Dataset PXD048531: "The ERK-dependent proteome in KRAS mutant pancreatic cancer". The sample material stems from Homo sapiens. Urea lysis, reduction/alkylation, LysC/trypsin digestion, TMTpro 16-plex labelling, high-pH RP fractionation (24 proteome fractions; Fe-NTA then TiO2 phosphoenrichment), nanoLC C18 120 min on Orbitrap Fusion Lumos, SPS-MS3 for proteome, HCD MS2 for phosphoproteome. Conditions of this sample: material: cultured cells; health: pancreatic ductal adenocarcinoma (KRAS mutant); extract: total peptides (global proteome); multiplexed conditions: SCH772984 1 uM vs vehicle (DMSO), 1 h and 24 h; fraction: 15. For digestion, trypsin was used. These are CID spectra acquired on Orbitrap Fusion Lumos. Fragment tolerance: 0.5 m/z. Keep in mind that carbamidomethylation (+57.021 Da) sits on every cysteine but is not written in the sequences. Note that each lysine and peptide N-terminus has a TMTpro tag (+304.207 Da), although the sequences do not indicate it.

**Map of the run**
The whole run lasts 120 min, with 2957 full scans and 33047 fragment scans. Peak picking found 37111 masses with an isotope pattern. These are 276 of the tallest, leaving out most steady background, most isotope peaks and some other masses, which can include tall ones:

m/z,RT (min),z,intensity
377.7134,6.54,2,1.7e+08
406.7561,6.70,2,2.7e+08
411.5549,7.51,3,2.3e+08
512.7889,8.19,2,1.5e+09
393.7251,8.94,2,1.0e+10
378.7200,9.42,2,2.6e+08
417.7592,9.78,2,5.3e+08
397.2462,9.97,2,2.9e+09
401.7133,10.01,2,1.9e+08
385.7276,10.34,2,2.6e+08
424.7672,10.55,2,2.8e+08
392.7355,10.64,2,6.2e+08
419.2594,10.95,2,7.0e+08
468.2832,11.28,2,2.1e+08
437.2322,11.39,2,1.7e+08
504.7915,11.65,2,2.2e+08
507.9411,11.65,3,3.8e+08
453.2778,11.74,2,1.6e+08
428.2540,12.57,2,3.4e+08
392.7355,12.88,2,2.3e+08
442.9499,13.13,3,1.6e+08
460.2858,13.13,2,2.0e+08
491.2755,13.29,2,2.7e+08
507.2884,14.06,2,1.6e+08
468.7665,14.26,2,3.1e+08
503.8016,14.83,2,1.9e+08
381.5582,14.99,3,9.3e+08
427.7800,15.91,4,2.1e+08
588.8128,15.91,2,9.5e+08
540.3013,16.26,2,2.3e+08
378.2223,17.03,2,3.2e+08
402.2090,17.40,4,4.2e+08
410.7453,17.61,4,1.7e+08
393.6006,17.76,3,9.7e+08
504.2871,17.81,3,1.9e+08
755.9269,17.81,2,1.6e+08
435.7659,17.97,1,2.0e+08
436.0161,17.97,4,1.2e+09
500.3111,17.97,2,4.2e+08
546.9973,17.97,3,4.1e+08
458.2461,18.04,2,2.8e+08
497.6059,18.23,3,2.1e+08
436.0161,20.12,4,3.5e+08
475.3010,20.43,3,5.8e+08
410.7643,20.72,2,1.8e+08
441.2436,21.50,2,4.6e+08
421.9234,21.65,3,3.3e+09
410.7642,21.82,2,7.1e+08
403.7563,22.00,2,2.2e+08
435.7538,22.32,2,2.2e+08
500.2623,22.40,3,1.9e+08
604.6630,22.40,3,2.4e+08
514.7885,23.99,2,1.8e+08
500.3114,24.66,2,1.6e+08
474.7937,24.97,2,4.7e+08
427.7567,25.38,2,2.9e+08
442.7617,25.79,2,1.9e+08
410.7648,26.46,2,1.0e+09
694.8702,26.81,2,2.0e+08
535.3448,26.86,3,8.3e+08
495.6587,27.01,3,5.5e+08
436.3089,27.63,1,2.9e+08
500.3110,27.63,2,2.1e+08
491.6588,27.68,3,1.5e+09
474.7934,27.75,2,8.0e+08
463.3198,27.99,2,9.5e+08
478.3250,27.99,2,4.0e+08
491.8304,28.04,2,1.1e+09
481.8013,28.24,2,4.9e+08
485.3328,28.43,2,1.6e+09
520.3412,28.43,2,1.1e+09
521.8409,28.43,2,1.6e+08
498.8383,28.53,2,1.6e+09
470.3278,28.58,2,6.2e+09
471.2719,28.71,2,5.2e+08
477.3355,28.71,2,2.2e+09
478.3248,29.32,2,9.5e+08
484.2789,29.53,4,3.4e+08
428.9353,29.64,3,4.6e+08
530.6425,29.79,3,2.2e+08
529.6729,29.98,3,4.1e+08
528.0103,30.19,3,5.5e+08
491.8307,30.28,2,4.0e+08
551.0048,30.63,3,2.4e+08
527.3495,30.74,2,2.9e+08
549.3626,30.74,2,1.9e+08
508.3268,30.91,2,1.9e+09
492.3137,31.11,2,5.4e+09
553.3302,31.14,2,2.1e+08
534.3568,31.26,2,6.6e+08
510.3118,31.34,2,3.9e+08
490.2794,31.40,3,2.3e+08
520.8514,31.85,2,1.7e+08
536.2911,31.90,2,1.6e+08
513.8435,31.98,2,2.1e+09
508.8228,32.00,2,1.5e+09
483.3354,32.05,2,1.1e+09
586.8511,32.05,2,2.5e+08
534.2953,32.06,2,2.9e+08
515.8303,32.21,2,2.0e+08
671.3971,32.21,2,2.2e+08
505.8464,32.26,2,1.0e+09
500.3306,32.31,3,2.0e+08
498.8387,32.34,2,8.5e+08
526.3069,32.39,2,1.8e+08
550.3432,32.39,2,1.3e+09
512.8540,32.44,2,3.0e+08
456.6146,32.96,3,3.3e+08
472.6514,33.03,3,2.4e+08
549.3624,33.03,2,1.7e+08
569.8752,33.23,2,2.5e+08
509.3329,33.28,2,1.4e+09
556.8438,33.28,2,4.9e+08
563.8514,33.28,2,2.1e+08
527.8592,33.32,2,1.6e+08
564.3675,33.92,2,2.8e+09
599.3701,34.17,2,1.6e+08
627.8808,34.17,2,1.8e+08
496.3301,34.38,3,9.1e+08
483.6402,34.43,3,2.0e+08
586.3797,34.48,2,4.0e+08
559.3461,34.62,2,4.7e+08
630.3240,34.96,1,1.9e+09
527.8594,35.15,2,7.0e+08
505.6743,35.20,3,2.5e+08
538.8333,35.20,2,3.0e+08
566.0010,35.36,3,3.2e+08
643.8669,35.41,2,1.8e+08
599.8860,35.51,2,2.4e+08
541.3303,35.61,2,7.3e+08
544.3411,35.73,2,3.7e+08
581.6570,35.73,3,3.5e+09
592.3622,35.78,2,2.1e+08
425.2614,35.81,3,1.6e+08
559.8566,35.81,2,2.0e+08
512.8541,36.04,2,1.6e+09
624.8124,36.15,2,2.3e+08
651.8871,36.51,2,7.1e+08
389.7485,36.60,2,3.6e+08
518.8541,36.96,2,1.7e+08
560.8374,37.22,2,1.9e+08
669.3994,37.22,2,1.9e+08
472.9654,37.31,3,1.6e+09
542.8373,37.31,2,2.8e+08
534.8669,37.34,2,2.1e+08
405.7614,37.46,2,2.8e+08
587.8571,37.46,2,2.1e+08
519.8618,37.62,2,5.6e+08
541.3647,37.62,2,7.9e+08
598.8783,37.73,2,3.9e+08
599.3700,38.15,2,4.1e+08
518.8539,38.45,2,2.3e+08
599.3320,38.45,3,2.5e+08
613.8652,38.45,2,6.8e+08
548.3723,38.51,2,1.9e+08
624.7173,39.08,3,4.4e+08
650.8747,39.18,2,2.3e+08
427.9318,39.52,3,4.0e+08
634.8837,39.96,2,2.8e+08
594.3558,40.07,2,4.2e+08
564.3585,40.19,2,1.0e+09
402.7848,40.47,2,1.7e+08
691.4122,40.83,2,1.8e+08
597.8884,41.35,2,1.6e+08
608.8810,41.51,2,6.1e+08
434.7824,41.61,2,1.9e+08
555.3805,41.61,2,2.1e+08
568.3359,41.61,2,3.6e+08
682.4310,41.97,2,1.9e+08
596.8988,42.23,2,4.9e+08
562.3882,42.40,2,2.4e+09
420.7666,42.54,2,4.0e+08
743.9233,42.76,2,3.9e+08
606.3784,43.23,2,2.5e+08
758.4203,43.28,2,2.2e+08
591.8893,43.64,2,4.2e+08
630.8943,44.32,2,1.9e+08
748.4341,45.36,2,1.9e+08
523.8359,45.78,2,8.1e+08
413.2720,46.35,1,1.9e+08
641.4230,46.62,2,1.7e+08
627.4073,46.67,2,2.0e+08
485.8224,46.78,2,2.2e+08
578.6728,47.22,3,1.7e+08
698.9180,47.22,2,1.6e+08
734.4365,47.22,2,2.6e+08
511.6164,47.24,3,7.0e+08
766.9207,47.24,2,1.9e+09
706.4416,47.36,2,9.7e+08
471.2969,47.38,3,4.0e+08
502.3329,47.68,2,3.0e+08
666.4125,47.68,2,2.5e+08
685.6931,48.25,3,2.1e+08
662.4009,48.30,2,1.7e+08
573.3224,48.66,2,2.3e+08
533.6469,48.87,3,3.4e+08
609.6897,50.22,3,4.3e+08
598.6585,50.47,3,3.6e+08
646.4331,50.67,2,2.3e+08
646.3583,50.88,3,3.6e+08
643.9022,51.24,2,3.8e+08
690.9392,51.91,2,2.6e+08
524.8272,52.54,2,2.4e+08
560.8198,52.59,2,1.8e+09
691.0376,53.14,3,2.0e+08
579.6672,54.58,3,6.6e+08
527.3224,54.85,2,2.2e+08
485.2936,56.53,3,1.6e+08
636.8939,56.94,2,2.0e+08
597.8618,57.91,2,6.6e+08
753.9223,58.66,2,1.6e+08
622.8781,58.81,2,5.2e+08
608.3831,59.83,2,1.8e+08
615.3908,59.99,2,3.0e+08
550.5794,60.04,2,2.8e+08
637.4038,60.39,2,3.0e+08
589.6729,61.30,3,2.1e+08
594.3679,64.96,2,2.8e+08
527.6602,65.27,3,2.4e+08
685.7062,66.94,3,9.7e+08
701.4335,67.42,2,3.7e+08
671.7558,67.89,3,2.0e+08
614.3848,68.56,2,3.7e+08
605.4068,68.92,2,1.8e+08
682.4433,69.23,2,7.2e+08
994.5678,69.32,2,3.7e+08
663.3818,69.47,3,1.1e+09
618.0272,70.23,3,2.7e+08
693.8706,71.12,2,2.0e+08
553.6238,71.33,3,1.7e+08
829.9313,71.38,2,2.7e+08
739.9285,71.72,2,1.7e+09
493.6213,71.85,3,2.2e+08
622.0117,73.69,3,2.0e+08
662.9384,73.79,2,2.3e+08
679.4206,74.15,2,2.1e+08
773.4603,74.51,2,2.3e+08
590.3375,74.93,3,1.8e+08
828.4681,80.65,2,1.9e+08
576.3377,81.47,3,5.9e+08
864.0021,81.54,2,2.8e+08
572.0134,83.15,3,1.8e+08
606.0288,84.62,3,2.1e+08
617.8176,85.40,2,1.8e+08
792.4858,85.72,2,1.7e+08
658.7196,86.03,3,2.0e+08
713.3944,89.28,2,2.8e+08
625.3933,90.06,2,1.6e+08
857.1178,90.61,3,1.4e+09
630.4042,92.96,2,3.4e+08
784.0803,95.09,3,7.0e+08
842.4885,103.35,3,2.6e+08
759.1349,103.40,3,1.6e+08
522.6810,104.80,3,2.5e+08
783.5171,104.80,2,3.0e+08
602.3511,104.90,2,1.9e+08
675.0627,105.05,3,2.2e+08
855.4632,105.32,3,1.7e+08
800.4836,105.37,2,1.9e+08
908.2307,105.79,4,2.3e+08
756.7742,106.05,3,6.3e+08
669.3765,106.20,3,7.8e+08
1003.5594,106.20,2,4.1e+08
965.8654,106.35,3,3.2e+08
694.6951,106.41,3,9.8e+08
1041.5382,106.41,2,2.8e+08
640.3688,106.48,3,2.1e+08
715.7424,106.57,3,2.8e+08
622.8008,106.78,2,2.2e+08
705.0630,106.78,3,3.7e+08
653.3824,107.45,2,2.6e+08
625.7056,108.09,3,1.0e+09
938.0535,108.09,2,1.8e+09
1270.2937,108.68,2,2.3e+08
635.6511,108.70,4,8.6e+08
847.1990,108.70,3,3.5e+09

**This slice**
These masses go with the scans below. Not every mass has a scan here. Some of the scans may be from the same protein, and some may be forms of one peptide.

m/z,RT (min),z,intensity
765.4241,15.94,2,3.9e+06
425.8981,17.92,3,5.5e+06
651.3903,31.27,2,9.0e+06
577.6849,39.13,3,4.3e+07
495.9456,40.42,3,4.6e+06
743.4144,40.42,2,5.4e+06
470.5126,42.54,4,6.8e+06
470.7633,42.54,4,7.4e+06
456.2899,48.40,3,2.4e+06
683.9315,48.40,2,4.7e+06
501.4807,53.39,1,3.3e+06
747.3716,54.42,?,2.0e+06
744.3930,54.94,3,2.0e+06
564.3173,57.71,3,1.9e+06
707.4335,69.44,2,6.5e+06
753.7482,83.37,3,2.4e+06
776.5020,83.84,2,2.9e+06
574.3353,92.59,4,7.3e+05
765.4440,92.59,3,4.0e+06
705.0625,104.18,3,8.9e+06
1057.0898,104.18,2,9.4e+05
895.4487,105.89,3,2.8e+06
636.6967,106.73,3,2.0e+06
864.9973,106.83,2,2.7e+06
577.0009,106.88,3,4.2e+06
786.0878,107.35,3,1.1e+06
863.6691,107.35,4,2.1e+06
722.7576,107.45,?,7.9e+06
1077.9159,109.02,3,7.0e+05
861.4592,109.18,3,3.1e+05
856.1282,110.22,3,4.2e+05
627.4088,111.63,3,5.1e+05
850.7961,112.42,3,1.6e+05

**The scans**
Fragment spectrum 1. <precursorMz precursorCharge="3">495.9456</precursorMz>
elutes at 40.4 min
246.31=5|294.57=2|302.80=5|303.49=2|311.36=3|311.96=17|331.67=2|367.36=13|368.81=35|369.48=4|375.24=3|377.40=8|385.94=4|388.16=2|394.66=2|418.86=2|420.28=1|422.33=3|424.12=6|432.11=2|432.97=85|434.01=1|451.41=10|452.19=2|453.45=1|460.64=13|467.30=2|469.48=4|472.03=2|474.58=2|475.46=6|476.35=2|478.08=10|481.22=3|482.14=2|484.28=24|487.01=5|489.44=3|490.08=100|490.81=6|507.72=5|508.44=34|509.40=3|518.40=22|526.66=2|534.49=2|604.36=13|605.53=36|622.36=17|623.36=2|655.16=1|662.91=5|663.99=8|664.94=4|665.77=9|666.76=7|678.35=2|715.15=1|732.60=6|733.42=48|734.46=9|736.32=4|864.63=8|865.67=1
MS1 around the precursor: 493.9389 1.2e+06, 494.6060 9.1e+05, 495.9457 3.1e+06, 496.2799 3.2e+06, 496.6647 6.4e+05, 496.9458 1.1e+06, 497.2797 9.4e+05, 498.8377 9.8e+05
Proposed peptide: AVEEMNGK 99%
Explained peaks:
ion	m/z
y3^2+	311.96
b4^2+	367.36
y4^2+	377.40
b5^2+	432.97
y1	451.41
b2	475.46
b2 13C	476.35
y2	508.44
b7^2+	518.40
b3	604.36
y3-NH3	605.53
y3	622.36
y3 13C	623.36
b4	733.42
b4 13C	734.46
b5	864.63
b5 13C	865.67

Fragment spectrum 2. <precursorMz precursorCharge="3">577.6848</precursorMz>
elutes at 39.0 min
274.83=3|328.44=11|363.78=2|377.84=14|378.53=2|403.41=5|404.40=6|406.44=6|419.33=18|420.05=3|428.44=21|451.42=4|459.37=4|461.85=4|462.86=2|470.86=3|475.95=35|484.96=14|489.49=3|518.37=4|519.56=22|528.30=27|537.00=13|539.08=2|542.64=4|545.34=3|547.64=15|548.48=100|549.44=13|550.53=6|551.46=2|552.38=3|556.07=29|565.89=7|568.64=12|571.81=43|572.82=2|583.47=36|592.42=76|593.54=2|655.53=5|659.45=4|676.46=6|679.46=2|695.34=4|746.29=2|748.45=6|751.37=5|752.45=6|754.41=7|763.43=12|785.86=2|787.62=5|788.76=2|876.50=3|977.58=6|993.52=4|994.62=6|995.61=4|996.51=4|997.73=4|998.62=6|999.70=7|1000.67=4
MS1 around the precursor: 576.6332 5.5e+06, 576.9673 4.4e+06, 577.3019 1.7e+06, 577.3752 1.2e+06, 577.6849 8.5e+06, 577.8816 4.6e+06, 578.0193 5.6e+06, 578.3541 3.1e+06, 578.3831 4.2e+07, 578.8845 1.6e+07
Proposed peptide: VNHVTLSQPK 99%
Explained peaks:
ion	m/z
b3^2+	328.44
b4^2+	377.84
b1	404.40
b5-H2O^2+	419.33
b5^2+	428.44
y1	451.42
b6-H2O^2+	475.95
b6^2+	484.96
y6^2+	489.49
b2	518.37
b7-H2O^2+	519.56
b7^2+	528.30
y2	548.48
y2 13C	549.44
p-H2O^3+	571.81
b8-H2O^2+	583.47
b8^2+	592.42
y3-NH3	659.45
y3	676.46
b4	754.41
y4	763.43
y5	876.50
y6	977.58

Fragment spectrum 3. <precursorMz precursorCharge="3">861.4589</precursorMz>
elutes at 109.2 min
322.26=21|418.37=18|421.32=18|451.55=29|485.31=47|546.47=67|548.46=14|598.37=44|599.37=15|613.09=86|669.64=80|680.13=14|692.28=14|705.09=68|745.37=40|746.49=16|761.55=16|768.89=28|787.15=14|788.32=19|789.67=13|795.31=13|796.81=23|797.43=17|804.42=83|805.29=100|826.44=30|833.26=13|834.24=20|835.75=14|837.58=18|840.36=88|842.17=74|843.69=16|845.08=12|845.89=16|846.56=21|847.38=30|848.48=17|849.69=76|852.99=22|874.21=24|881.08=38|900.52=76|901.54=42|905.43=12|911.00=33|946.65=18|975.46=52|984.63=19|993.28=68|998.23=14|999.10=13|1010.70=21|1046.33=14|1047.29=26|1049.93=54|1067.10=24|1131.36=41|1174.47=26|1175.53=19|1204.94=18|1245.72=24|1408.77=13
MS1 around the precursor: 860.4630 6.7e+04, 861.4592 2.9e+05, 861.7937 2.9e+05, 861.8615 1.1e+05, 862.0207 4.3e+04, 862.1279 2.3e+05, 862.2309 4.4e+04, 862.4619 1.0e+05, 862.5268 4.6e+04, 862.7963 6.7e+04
Proposed peptide: LQPGSLPQVLAQATEM(ox)LYM(ox)R 99%
Explained peaks:
ion	m/z
y2	322.26
b1	418.37
y3	485.31
b2	546.47
y4	598.37
y4 13C	599.37
b10^2+	669.64
y11^2+	680.13
b11^2+	705.09
y5	745.37
y5 13C	746.49
b12^2+	768.89
b13^2+	804.42
y14^2+	842.17
b6	900.52
b6 13C	901.54
y7	975.46
b16^2+	993.28
b17^2+	1049.93
b18^2+	1131.36
y9	1174.47
y9 13C	1175.53
b19^2+	1204.94
y10	1245.72
b11	1408.77

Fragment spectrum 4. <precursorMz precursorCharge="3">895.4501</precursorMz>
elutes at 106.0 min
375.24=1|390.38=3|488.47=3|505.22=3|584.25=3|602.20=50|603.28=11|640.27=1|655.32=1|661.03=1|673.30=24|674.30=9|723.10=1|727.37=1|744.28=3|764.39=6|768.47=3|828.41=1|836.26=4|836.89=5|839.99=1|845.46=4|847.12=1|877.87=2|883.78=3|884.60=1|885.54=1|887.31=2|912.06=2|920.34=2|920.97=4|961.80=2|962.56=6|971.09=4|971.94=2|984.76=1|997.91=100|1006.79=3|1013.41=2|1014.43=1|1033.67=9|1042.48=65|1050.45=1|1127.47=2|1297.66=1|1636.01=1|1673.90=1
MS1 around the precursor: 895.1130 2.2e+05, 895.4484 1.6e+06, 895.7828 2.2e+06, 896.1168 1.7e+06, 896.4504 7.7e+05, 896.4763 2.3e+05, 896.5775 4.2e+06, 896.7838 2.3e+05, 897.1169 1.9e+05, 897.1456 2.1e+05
Proposed peptide: AYTSPLIDMFNNPATAAPN(deam)SQR 85%; else AYTSPLIDMFNNPATAAPNSQ(deam)R 10%
Positional isomers that this scan does not fully resolve.
Explained peaks (first sequence):
ion	m/z
y3	390.38
y4	505.22
y5-H2O	584.25
y5	602.20
y5 13C	603.28
y6	673.30
y6 13C	674.30
y7	744.28
b12^2+	836.89
y8	845.46
b14^2+	920.97
b16-H2O^2+	997.91
b16^2+	1006.79
y10	1013.41
y10 13C	1014.43
b17^2+	1042.48

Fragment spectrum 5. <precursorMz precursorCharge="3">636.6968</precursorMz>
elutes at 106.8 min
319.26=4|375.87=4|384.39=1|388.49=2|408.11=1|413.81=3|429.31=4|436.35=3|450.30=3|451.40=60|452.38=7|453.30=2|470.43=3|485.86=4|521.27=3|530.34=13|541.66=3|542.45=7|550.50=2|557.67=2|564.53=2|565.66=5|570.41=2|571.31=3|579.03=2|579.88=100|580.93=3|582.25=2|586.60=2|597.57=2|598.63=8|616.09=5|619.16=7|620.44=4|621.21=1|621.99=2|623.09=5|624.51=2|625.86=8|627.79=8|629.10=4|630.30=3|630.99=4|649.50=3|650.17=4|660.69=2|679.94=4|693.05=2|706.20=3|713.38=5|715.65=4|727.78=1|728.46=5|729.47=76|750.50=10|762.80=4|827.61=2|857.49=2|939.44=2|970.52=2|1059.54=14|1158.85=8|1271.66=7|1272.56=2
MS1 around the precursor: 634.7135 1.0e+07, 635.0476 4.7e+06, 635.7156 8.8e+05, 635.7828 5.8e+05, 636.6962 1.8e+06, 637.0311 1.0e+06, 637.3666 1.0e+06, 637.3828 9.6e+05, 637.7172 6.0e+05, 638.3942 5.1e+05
Proposed peptide: FIYESDVLWK 99%
Explained peaks:
ion	m/z
y2^2+	319.26
y3^2+	375.87
y1	451.40
b6-H2O^2+	521.27
b6^2+	530.34
b7^2+	579.88
y2-NH3	620.44
b3	728.46
y3	750.50
b4	857.49
b6	1059.54
b7	1158.85
b8	1271.66
b8 13C	1272.56

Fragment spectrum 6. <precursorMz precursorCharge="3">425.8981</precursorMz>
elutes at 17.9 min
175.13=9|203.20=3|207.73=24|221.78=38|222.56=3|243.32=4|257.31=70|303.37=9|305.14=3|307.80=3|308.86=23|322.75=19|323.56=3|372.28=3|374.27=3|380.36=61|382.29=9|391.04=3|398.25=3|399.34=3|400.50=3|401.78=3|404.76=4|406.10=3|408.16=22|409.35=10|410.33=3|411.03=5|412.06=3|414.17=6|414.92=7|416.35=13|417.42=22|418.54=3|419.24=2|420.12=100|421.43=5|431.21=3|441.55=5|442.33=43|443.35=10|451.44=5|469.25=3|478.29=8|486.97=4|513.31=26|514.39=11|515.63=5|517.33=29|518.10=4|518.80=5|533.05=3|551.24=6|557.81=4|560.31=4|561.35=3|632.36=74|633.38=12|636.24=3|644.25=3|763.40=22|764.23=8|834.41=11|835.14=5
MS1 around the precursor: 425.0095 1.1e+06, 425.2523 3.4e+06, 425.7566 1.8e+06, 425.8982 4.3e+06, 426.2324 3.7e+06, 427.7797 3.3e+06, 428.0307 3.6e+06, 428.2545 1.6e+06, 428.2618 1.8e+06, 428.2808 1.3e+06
Proposed peptide: HAMDTLQR 99%
Explained peaks:
ion	m/z
y1	175.13
b1^2+	221.78
b2^2+	257.31
y2	303.37
b3^2+	322.75
b4^2+	380.36
y6^2+	382.29
y3-H2O	398.25
y3	416.35
p-H2O^3+	420.12
b1	442.33
b1 13C	443.35
b6-H2O^2+	478.29
b2	513.31
b2 13C	514.39
y4	517.33
y5	632.36
y5 13C	633.38
y6	763.40
y6 13C	764.23
y7	834.41

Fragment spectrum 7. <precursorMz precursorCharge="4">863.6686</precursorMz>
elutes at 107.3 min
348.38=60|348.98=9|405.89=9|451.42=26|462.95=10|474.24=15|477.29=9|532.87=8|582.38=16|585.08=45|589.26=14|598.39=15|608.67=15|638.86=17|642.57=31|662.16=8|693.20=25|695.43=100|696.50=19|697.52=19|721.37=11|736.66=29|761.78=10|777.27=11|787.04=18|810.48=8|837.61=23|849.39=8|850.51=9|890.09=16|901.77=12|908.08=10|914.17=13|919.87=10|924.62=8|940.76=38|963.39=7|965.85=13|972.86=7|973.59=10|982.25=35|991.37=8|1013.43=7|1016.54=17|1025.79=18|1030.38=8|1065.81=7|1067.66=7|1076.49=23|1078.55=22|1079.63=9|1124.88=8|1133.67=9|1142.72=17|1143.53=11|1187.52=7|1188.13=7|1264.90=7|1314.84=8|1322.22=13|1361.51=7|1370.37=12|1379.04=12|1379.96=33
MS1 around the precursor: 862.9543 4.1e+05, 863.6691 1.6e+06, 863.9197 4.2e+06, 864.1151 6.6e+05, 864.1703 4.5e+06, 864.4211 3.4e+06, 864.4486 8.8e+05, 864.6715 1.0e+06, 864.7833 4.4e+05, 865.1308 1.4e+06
Proposed peptide: GDPFQNDPFAEQQTTSTDPFGGDPFK 99%
Explained peaks:
ion	m/z
y3^2+	348.38
y4^2+	405.89
y1	451.42
y6^2+	462.95
b2	477.29
y8^2+	585.08
y2	598.39
y9^2+	642.57
y3	695.43
y3 13C	696.50
b4	721.37
y11^2+	736.66
y12^2+	787.04
y4	810.48
y13^2+	837.61
b5	849.39
y5-NH3	850.51
b13^2+	890.09
y14^2+	901.77
y6	924.62
b14^2+	940.76
b6	963.39
y15^2+	965.85
b15-H2O^2+	982.25
b15^2+	991.37
y16^2+	1030.38
y17^2+	1065.81
b7	1078.55
b7 13C	1079.63
b18-H2O^2+	1133.67
b18^2+	1142.72
y19^2+	1187.52
b20^2+	1264.90
b23-H2O^2+	1370.37
b23^2+	1379.04

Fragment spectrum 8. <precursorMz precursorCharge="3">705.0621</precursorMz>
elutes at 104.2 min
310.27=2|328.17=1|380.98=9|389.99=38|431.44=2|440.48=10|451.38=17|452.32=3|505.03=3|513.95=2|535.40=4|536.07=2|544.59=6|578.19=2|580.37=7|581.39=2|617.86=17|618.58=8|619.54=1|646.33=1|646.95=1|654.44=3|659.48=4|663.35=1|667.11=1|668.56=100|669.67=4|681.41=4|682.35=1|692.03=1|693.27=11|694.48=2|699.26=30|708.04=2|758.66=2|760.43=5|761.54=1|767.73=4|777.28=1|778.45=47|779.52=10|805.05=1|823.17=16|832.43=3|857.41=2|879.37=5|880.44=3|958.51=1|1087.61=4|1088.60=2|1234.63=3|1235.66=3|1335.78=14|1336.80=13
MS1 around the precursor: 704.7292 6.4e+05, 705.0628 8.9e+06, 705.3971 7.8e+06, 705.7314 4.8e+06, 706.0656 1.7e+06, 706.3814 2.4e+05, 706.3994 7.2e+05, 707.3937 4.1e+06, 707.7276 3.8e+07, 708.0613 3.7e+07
Proposed peptide: LLYYTEFTPTEK 99%
Explained peaks:
ion	m/z
y4-H2O^2+	380.98
y4^2+	389.99
y5^2+	440.48
y1	451.38
y1 13C	452.32
y6^2+	513.95
b6-H2O^2+	535.40
b6^2+	544.59
y2	580.37
y2 13C	581.39
b7^2+	617.86
b8-H2O^2+	659.48
b8^2+	668.56
y3	681.41
y3 13C	682.35
p-H2O^3+	699.26
y4-H2O	760.43
y4-H2O 13C	761.54
y4	778.45
y4 13C	779.52
b11-H2O^2+	823.17
b11^2+	832.43
y5	879.37
y5 13C	880.44
b5	958.51
b6	1087.61
b6 13C	1088.60
b7	1234.63
b7 13C	1235.66
b8	1335.78
b8 13C	1336.80

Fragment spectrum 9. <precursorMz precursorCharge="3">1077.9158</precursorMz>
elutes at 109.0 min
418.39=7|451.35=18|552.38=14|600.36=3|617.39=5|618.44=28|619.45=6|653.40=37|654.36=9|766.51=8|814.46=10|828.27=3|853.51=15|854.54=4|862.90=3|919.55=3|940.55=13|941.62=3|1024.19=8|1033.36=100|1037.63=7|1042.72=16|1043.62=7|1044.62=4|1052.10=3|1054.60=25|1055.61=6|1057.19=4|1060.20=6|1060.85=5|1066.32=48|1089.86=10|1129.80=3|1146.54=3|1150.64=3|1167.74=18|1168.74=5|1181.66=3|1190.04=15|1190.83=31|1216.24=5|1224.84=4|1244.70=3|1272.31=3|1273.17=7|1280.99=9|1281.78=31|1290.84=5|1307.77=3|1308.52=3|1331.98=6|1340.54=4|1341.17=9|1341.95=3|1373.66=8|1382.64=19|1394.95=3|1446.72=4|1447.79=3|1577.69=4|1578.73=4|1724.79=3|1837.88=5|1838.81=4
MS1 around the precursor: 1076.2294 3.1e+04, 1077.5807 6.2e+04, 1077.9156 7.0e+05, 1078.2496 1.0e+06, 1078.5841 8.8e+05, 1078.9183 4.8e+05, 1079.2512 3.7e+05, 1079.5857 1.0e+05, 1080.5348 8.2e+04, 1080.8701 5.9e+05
Proposed peptide: ISIPVDISDSDMM(ox)LNIINSSITTK 80%; else ISIPVDISDSDM(ox)MLNIINSSITTK 20%
Positional isomers that this scan does not fully resolve.
Explained peaks (first sequence):
ion	m/z
b1	418.39
y1	451.35
y2	552.38
b3-H2O	600.36
b3	618.44
b3 13C	619.45
y3	653.40
y3 13C	654.36
y4	766.51
b5	814.46
y12^2+	828.27
y5	853.51
y5 13C	854.54
b13^2+	862.90
b14^2+	919.55
y6	940.55
y6 13C	941.62
b16-H2O^2+	1024.19
b16^2+	1033.36
y7-NH3	1037.63
b7	1042.72
b7 13C	1043.62
y16^2+	1052.10
y7	1054.60
y7 13C	1055.61
b17^2+	1089.86
b8	1129.80
b18^2+	1146.54
y8-NH3	1150.64
y8	1167.74
y8 13C	1168.74
b19^2+	1190.04
b9	1244.70
y21^2+	1307.77
b22^2+	1341.17
b23-H2O^2+ or b23-NH3^2+	1382.64
y10	1394.95
b11	1446.72
b11 13C	1447.79
b12	1577.69
b12 13C	1578.73
b13	1724.79
b14	1837.88
b14 13C	1838.81

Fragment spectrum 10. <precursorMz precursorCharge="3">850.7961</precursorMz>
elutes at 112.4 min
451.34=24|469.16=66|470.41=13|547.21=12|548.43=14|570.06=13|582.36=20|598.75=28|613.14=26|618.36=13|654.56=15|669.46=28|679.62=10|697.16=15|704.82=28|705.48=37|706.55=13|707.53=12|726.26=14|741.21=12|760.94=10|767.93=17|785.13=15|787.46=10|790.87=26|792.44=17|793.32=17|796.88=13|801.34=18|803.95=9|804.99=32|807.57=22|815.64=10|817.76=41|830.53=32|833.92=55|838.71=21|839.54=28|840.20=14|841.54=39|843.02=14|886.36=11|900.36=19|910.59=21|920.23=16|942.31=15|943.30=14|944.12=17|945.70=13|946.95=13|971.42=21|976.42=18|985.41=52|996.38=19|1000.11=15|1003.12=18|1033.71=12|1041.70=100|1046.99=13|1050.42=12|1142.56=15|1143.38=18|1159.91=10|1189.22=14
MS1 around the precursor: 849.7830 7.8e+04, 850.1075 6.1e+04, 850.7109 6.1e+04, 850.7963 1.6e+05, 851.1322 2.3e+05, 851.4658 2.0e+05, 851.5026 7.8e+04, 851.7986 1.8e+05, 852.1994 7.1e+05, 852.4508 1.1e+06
Compared with scan 3, this peptide measures about 31.99 Da lighter. Shared peaks include scan 3's b6 and b10^2+. Shifted by that mass: that scan's y9 to 1142.56.
Proposed peptide: LQPGSLPQVLAQATEMLYMR 90%
Explained peaks:
ion	m/z
y3	469.16
y4	582.36
b10^2+	669.46
b5	787.46
b6	900.36
b16^2+	985.41
y8-H2O	996.38
y18^2+	1003.12
b17^2+	1041.70
y9	1142.56

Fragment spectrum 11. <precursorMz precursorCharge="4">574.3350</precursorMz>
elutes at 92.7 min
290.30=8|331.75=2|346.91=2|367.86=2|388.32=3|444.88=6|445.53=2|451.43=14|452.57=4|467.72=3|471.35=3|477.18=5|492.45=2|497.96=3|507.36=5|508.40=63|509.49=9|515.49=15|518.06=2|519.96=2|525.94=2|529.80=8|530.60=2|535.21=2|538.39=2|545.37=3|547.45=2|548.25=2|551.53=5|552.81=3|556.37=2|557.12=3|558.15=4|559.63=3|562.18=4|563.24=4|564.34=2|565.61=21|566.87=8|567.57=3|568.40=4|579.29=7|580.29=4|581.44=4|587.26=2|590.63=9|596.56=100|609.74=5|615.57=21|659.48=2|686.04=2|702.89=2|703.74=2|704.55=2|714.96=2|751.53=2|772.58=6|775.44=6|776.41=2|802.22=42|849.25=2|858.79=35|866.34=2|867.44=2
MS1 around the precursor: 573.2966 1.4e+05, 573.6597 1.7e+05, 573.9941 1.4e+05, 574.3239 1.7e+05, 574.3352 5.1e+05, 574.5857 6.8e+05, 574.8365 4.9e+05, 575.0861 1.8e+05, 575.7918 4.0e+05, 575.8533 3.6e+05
Proposed peptide: LFPLIQTM(ox)HSNLAGK 99%
Explained peaks:
ion	m/z
y3^2+	290.30
y1	451.43
y1 13C	452.57
y2	508.40
y2 13C	509.49
b2	565.61
y3	579.29
b4	775.44
b4 13C	776.41
b11^2+	802.22
b12^2+	858.79

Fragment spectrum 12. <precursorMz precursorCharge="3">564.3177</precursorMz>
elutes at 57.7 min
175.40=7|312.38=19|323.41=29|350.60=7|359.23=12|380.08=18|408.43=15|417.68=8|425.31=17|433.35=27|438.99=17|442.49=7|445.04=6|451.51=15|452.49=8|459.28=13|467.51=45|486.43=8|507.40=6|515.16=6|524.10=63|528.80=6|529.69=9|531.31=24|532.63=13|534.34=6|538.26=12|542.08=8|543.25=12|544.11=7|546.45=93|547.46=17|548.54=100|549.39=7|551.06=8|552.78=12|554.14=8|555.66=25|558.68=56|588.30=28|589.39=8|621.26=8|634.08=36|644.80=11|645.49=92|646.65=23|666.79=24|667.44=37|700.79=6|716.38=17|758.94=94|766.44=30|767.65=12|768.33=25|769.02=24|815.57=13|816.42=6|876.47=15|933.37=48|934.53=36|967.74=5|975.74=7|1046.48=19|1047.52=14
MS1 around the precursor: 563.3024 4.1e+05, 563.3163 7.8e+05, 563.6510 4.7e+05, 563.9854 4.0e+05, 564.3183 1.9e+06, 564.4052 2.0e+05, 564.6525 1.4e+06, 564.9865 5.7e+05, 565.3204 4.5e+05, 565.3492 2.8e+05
Proposed peptide: QIVLGCQYLHR 99%
Explained peaks:
ion	m/z
y2	312.38
b5^2+ or y3-NH3	408.43
y3	425.31
b1	433.35
y6^2+	438.99
y7^2+	467.51
y8^2+	524.10
b2	546.45
b2 13C	547.46
b7^2+	552.78
p-H2O^3+	558.68
y4	588.30
y4 13C	589.39
b8^2+	634.08
b3	645.49
b3 13C	646.65
y5	716.38
b10^2+	758.94
b5	815.57
b5 13C	816.42
y6	876.47
y7	933.37
y7 13C	934.53
b6	975.74
y8	1046.48
y8 13C	1047.52

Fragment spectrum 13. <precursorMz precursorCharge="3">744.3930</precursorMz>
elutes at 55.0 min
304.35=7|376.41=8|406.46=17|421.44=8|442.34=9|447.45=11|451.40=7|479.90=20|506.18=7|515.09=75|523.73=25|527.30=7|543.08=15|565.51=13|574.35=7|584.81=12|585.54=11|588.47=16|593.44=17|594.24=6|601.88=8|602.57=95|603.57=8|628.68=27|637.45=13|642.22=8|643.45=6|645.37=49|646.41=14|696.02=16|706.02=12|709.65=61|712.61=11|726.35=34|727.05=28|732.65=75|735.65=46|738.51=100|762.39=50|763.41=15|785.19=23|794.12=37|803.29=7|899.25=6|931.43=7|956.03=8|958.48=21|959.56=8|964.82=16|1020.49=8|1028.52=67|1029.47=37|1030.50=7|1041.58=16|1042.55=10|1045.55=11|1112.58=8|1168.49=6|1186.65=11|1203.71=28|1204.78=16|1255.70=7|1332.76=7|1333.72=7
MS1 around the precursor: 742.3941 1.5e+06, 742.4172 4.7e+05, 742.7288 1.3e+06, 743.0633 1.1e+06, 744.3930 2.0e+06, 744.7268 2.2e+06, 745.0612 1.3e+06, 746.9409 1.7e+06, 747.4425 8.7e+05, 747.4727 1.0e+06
Proposed peptide: TPASTPVSGTPQASPMIER 99%
Explained peaks:
ion	m/z
y2	304.35
b1	406.46
y9^2+	515.09
b9-H2O^2+	543.08
y10^2+	565.51
b3	574.35
y11-H2O^2+	584.81
b10^2+	602.57
y12^2+	637.45
y5	645.37
y5 13C	646.41
b12-H2O^2+	706.02
y6	732.65
y14^2+	735.65
p-H2O^3+	738.51
b5	762.39
b5 13C	763.41
b14^2+	794.12
y7	803.29
b16-H2O^2+	899.25
y8	931.43
b7	958.48
b7 13C	959.56
b17^2+	964.82
y9	1028.52
y9 13C	1029.47
b8	1045.55
y10-NH3	1112.58
y11	1186.65
b10	1203.71
b10 13C	1204.78
y12-H2O	1255.70

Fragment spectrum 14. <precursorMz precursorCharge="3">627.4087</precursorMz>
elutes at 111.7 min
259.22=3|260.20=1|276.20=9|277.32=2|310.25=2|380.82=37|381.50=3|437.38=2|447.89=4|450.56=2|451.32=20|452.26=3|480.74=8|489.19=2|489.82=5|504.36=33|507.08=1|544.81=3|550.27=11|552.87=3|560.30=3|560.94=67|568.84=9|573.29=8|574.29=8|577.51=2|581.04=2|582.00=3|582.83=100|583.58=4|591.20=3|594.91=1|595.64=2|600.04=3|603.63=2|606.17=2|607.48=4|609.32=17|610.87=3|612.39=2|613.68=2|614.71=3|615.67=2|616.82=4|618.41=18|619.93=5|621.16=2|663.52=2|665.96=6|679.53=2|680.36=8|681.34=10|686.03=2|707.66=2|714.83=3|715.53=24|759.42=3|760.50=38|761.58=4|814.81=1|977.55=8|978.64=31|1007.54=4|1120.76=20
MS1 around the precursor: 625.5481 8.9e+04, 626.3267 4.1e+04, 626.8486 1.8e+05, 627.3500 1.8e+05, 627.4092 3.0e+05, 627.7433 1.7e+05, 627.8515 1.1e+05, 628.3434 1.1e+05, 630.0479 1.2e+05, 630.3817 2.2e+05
Proposed peptide: FLTEVLLPIVK 99%
Explained peaks:
ion	m/z
y4^2+	380.82
y5^2+	437.38
b5^2+	447.89
y1	451.32
b6^2+	504.36
y2	550.27
b7^2+	560.94
b8^2+	609.32
y3	663.52
b9^2+	665.96
y4	760.50
y4 13C	761.58
b6	1007.54
b7	1120.76

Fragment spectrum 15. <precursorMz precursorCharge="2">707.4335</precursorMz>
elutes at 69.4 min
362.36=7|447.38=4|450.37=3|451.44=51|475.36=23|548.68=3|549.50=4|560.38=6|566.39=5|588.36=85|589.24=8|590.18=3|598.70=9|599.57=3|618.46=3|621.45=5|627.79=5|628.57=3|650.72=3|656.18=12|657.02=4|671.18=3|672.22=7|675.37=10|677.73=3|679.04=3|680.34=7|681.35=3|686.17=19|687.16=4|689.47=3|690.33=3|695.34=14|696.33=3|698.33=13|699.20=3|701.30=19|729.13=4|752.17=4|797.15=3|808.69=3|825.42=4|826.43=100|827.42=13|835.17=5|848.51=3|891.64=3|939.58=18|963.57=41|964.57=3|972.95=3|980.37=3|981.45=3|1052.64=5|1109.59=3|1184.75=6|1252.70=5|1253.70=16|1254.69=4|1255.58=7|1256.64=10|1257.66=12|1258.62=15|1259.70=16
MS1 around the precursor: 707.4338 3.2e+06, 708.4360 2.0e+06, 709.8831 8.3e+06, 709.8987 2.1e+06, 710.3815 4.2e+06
Proposed peptide: GLLPYDK 99%
Explained peaks:
ion	m/z
b1	362.36
a2	447.38
y1	451.44
b2	475.36
a3	560.38
y2	566.39
b3	588.36
b3 13C	589.24
p-H2O^2+	698.33
y4	826.43
y4 13C	827.42
b5	848.51
y5	939.58
b6	963.57
b6 13C	964.57
y6	1052.64

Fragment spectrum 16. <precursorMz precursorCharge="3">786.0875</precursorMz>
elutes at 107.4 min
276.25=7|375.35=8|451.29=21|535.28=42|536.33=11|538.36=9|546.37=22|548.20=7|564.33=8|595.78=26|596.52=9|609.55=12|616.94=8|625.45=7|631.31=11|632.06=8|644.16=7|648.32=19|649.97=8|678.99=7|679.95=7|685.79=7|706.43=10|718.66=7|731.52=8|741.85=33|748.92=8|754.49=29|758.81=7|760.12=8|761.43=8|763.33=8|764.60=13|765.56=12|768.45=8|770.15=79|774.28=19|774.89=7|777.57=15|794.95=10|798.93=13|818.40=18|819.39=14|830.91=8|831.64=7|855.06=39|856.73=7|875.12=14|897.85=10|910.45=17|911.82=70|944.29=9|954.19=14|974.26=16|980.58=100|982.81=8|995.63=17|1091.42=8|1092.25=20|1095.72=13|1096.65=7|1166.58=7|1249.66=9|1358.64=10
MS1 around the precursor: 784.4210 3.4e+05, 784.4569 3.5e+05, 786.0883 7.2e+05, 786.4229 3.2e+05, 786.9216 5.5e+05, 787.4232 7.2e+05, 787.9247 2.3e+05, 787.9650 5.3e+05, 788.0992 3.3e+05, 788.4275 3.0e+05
Proposed peptide: SEDITQIVANYGLICVTR 99%
Explained peaks:
ion	m/z
y2	276.25
y3	375.35
y4	535.28
y4 13C	536.33
y9^2+	548.20
b9^2+ or y5-NH3	631.31
y5	648.32
b4-H2O	731.52
y6	761.43
b11^2+	770.15
y7	818.40
b13^2+	855.06
b14^2+	911.82
y17^2+ or b15-H2O^2+	982.81
b7 or b17^2+	1091.42
y9	1095.72
y9 13C	1096.65
y10	1166.58

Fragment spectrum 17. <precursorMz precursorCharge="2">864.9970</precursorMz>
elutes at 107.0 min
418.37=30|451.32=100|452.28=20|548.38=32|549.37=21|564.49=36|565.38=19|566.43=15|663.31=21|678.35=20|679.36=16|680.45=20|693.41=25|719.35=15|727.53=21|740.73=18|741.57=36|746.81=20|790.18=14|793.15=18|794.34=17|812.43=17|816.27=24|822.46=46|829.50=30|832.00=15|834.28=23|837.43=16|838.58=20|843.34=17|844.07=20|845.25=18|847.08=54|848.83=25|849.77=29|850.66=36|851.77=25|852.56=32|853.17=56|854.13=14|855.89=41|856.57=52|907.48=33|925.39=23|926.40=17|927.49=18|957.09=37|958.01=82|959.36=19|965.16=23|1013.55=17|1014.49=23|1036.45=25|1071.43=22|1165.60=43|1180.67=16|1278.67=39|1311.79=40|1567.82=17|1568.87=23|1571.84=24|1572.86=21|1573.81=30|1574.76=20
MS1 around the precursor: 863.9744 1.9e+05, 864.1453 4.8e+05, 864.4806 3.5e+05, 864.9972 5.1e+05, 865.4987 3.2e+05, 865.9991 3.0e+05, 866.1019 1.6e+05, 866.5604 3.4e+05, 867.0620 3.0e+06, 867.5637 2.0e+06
Proposed peptide: IMNMIEEIK 99%
Explained peaks:
ion	m/z
b1	418.37
y1	451.32
y1 13C	452.28
b2	549.37
y2	564.49
b3	663.31
y3	693.41
y4	822.46
p-H2O^2+	855.89
b5	907.48
b6	1036.45
b7	1165.60
y7	1180.67
b8	1278.67
y8	1311.79

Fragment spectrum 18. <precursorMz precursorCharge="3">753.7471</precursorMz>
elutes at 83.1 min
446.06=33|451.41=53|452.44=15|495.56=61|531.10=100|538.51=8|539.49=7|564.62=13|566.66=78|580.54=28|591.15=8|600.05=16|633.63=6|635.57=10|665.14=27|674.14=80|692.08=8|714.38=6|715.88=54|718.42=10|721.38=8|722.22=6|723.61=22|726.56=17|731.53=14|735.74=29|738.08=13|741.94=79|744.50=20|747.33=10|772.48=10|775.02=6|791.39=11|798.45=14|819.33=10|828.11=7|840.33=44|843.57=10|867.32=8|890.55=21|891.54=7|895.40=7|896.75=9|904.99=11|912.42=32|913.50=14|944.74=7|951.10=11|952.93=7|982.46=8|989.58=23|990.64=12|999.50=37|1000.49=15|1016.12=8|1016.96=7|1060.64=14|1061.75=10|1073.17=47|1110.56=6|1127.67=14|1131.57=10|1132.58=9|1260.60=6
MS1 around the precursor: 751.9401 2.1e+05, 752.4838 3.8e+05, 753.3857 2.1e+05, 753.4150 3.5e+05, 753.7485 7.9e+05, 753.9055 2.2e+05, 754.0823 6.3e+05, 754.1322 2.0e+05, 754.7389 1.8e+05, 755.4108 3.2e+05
Proposed peptide: unassigned

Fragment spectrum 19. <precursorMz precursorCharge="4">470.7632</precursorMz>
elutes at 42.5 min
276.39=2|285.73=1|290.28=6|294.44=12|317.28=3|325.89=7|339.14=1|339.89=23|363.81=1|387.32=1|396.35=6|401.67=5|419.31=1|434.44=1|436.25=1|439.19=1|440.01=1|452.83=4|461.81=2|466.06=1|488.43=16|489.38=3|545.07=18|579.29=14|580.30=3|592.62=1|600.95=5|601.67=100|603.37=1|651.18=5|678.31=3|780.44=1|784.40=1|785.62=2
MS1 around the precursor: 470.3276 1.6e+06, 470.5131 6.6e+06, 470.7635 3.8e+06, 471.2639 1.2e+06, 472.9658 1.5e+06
Proposed peptide: NCVILPHIGSATHR with an M+1 precursor 99%
Explained peaks:
ion	m/z
b3^2+	339.89
y9^2+	488.43
y10^2+	545.07
b2	579.29
b2 13C	580.30
y11^2+	601.67
y12^2+	651.18
b3	678.31

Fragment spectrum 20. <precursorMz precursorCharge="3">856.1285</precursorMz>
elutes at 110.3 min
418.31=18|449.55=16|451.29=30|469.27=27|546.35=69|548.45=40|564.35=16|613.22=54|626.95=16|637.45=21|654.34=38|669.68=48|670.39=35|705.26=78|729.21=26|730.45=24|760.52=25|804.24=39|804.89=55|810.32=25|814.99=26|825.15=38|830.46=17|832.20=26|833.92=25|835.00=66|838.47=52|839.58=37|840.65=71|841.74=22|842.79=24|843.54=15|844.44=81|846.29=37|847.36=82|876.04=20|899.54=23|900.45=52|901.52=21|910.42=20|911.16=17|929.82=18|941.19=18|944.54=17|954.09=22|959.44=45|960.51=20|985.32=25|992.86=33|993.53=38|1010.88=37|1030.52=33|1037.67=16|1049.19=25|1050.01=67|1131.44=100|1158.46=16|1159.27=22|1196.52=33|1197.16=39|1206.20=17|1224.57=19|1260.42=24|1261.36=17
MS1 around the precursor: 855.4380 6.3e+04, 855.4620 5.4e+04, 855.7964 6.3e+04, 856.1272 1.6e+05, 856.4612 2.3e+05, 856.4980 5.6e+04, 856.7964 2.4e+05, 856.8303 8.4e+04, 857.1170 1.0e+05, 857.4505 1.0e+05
Against scan 3, the neutral mass is about 15.99 Da lighter. Recurring here: that scan's b2, b6, b10^2+, b11^2+, b13^2+, b16^2+, b17^2+ and b18^2+. Shifted by that mass, divided by the ion's charge: that scan's b19^2+ to 1196.52, y3 to 469.27, y5 to 729.21, y7 to 959.44, y9 to 1158.46.
Proposed peptide: LQPGSLPQVLAQATEM(ox)LYMR 85%
Explained peaks:
ion	m/z
b1	418.31
y3	469.27
b2	546.35
y4-H2O	564.35
b10^2+	669.68
b11^2+	705.26
y5	729.21
b13^2+	804.89
y14^2+	833.92
b6	900.45
b6 13C	901.52
y7	959.44
y7 13C	960.51
b16^2+	993.53
y18^2+	1010.88
y8	1030.52
b17^2+	1050.01
b18^2+	1131.44
y9	1158.46
b19^2+	1196.52
b9	1224.57

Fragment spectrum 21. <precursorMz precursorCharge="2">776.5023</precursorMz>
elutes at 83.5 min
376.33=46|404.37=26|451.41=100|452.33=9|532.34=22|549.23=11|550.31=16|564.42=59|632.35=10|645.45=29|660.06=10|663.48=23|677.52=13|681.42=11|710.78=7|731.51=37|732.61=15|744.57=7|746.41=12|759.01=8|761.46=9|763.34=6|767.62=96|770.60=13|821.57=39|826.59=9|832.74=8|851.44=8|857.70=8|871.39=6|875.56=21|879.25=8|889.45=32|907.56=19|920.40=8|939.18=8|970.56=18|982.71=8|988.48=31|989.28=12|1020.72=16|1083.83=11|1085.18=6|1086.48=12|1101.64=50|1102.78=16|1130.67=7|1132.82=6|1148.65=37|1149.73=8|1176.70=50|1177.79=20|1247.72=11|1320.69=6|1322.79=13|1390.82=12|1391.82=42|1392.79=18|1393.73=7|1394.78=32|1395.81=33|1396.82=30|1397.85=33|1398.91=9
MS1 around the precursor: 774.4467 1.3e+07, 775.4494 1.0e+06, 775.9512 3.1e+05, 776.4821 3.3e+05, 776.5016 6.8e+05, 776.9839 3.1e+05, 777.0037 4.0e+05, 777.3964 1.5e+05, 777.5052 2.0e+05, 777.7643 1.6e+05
Proposed peptide: VQLETIIK 80%
Explained peaks:
ion	m/z
a1	376.33
b1	404.37
y1	451.41
y1 13C	452.33
b2	532.34
y2	564.42
b3	645.45
y3	677.52
p-H2O^2+	767.62
b5	875.56
y5	907.56
b6-H2O	970.56
b6	988.48
y6	1020.72
b7	1101.64
b7 13C	1102.78
y7-H2O	1130.67
y7	1148.65
y7 13C	1149.73

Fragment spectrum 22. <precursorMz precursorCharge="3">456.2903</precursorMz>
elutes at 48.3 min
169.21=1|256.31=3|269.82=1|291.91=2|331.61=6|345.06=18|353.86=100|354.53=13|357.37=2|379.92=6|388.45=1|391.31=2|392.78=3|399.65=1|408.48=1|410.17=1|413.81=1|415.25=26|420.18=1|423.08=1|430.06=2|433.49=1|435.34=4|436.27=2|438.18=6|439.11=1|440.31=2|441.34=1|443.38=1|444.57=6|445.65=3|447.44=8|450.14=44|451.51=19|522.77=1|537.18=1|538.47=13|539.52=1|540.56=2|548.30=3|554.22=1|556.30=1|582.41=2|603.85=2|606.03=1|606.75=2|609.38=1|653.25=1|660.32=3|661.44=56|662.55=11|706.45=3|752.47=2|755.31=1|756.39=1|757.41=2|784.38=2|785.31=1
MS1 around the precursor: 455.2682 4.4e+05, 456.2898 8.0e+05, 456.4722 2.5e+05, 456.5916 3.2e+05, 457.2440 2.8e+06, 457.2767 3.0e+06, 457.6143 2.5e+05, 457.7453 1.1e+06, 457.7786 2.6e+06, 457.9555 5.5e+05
Proposed peptide: VSGIPASK 99%
Explained peaks:
ion	m/z
y4-H2O^2+ or y4-NH3^2+	345.06
y4^2+	353.86
b5^2+	379.92
b6^2+	415.25
y1	451.51
y2	538.47
y2 13C	539.52
b3	548.30
b4	661.44
b4 13C	662.55
y4	706.45

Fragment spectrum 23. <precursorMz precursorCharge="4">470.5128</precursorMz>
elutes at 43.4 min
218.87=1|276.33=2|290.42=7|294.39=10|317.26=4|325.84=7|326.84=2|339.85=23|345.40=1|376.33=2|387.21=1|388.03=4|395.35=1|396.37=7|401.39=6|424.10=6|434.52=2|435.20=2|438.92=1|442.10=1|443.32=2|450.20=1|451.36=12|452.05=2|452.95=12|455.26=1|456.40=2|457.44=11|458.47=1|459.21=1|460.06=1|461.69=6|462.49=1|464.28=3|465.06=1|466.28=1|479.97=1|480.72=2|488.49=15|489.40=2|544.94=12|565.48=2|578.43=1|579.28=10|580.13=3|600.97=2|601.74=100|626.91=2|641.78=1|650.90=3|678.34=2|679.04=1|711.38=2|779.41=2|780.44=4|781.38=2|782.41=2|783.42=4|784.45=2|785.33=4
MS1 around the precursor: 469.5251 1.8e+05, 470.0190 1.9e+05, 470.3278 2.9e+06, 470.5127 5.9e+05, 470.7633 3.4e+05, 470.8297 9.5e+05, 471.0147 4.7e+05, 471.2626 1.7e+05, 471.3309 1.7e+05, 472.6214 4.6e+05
Proposed peptide: NCVILPHIGSATHR 90%
Explained peaks:
ion	m/z
b3^2+	339.85
b5^2+	452.95
y9^2+	488.49
y10^2+	544.94
b2	579.28
b2 13C	580.13
y11^2+	601.74
y12^2+	650.90

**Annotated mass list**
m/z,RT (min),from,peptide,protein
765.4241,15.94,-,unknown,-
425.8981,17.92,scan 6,HAMDTLQR,MTA2
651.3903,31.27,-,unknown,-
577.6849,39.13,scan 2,VNHVTLSQPK,B2M
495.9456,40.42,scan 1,AVEEMNGK,PABPC4
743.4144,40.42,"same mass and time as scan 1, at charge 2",AVEEMNGK,PABPC4
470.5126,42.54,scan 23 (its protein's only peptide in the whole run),NCVILPHIGSATHR,GRHPR (rests on one peptide)
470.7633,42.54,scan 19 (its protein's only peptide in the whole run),NCVILPHIGSATHR with an M+1 precursor,GRHPR (rests on one peptide)
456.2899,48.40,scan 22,VSGIPASK,SIRT3
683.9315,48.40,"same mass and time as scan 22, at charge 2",VSGIPASK,SIRT3
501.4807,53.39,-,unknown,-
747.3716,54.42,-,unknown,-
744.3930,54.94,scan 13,TPASTPVSGTPQASPMIER,BAIAP2L1
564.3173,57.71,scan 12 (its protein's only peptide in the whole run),QIVLGCQYLHR,PLK1 (rests on one peptide)
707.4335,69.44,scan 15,GLLPYDK,MED23
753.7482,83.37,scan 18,unknown,-
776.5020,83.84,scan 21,VQLETIIK (uncertain),"EPS15L1, if the peptide is right"
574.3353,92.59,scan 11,LFPLIQTM(ox)HSNLAGK,PABPC4
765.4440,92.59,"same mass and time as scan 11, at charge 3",LFPLIQTM(ox)HSNLAGK,PABPC4
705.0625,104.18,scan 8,LLYYTEFTPTEK,B2M
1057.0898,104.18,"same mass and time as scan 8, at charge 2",LLYYTEFTPTEK,B2M
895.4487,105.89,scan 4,AYTSPLIDMFNNPATAAPN(deam)SQR (site uncertain),BAIAP2L1
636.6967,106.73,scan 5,FIYESDVLWK,NMNAT1
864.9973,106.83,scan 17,IMNMIEEIK,BAIAP2L1
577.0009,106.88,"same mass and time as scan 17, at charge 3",IMNMIEEIK,BAIAP2L1
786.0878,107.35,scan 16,SEDITQIVANYGLICVTR,NMNAT1
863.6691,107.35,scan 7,GDPFQNDPFAEQQTTSTDPFGGDPFK,EPS15L1
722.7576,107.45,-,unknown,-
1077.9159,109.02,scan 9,ISIPVDISDSDMM(ox)LNIINSSITTK (site uncertain),CCT3
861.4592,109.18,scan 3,LQPGSLPQVLAQATEM(ox)LYM(ox)R,NCBP1
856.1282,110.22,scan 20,LQPGSLPQVLAQATEM(ox)LYMR,NCBP1
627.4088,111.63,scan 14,FLTEVLLPIVK,MED23
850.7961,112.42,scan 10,LQPGSLPQVLAQATEMLYMR,NCBP1

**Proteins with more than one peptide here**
- Scans 1 and 11: 2 peptides of Polyadenylate-binding protein 4 (PABPC4, Q13310). These scans cover residues 247-254 and 575-589 of its 644 residues.
- Scans 2 and 8: 2 peptides of Beta-2-microglobulin (B2M, P61769). These scans cover residues 84-95 and 102-111 of its 119 residues.
- Scans 4, 13 and 17: 3 peptides of BAR/IMD domain-containing adapter protein 2-like 1 (BAIAP2L1, Q9UHR4). These scans cover residues 239-266 and 292-313 of its 511 residues.
- Scans 5 and 16: 2 peptides of Nicotinamide/nicotinic acid mononucleotide adenylyltransferase 1 (NMNAT1, Q9HAN9). These scans cover residues 171-188 and 196-205 of its 279 residues.
- Scans 14 and 15: 2 peptides of Mediator of RNA polymerase II transcription subunit 23 (MED23, Q9ULK4). These scans cover residues 254-260 and 1230-1240 of its 1368 residues.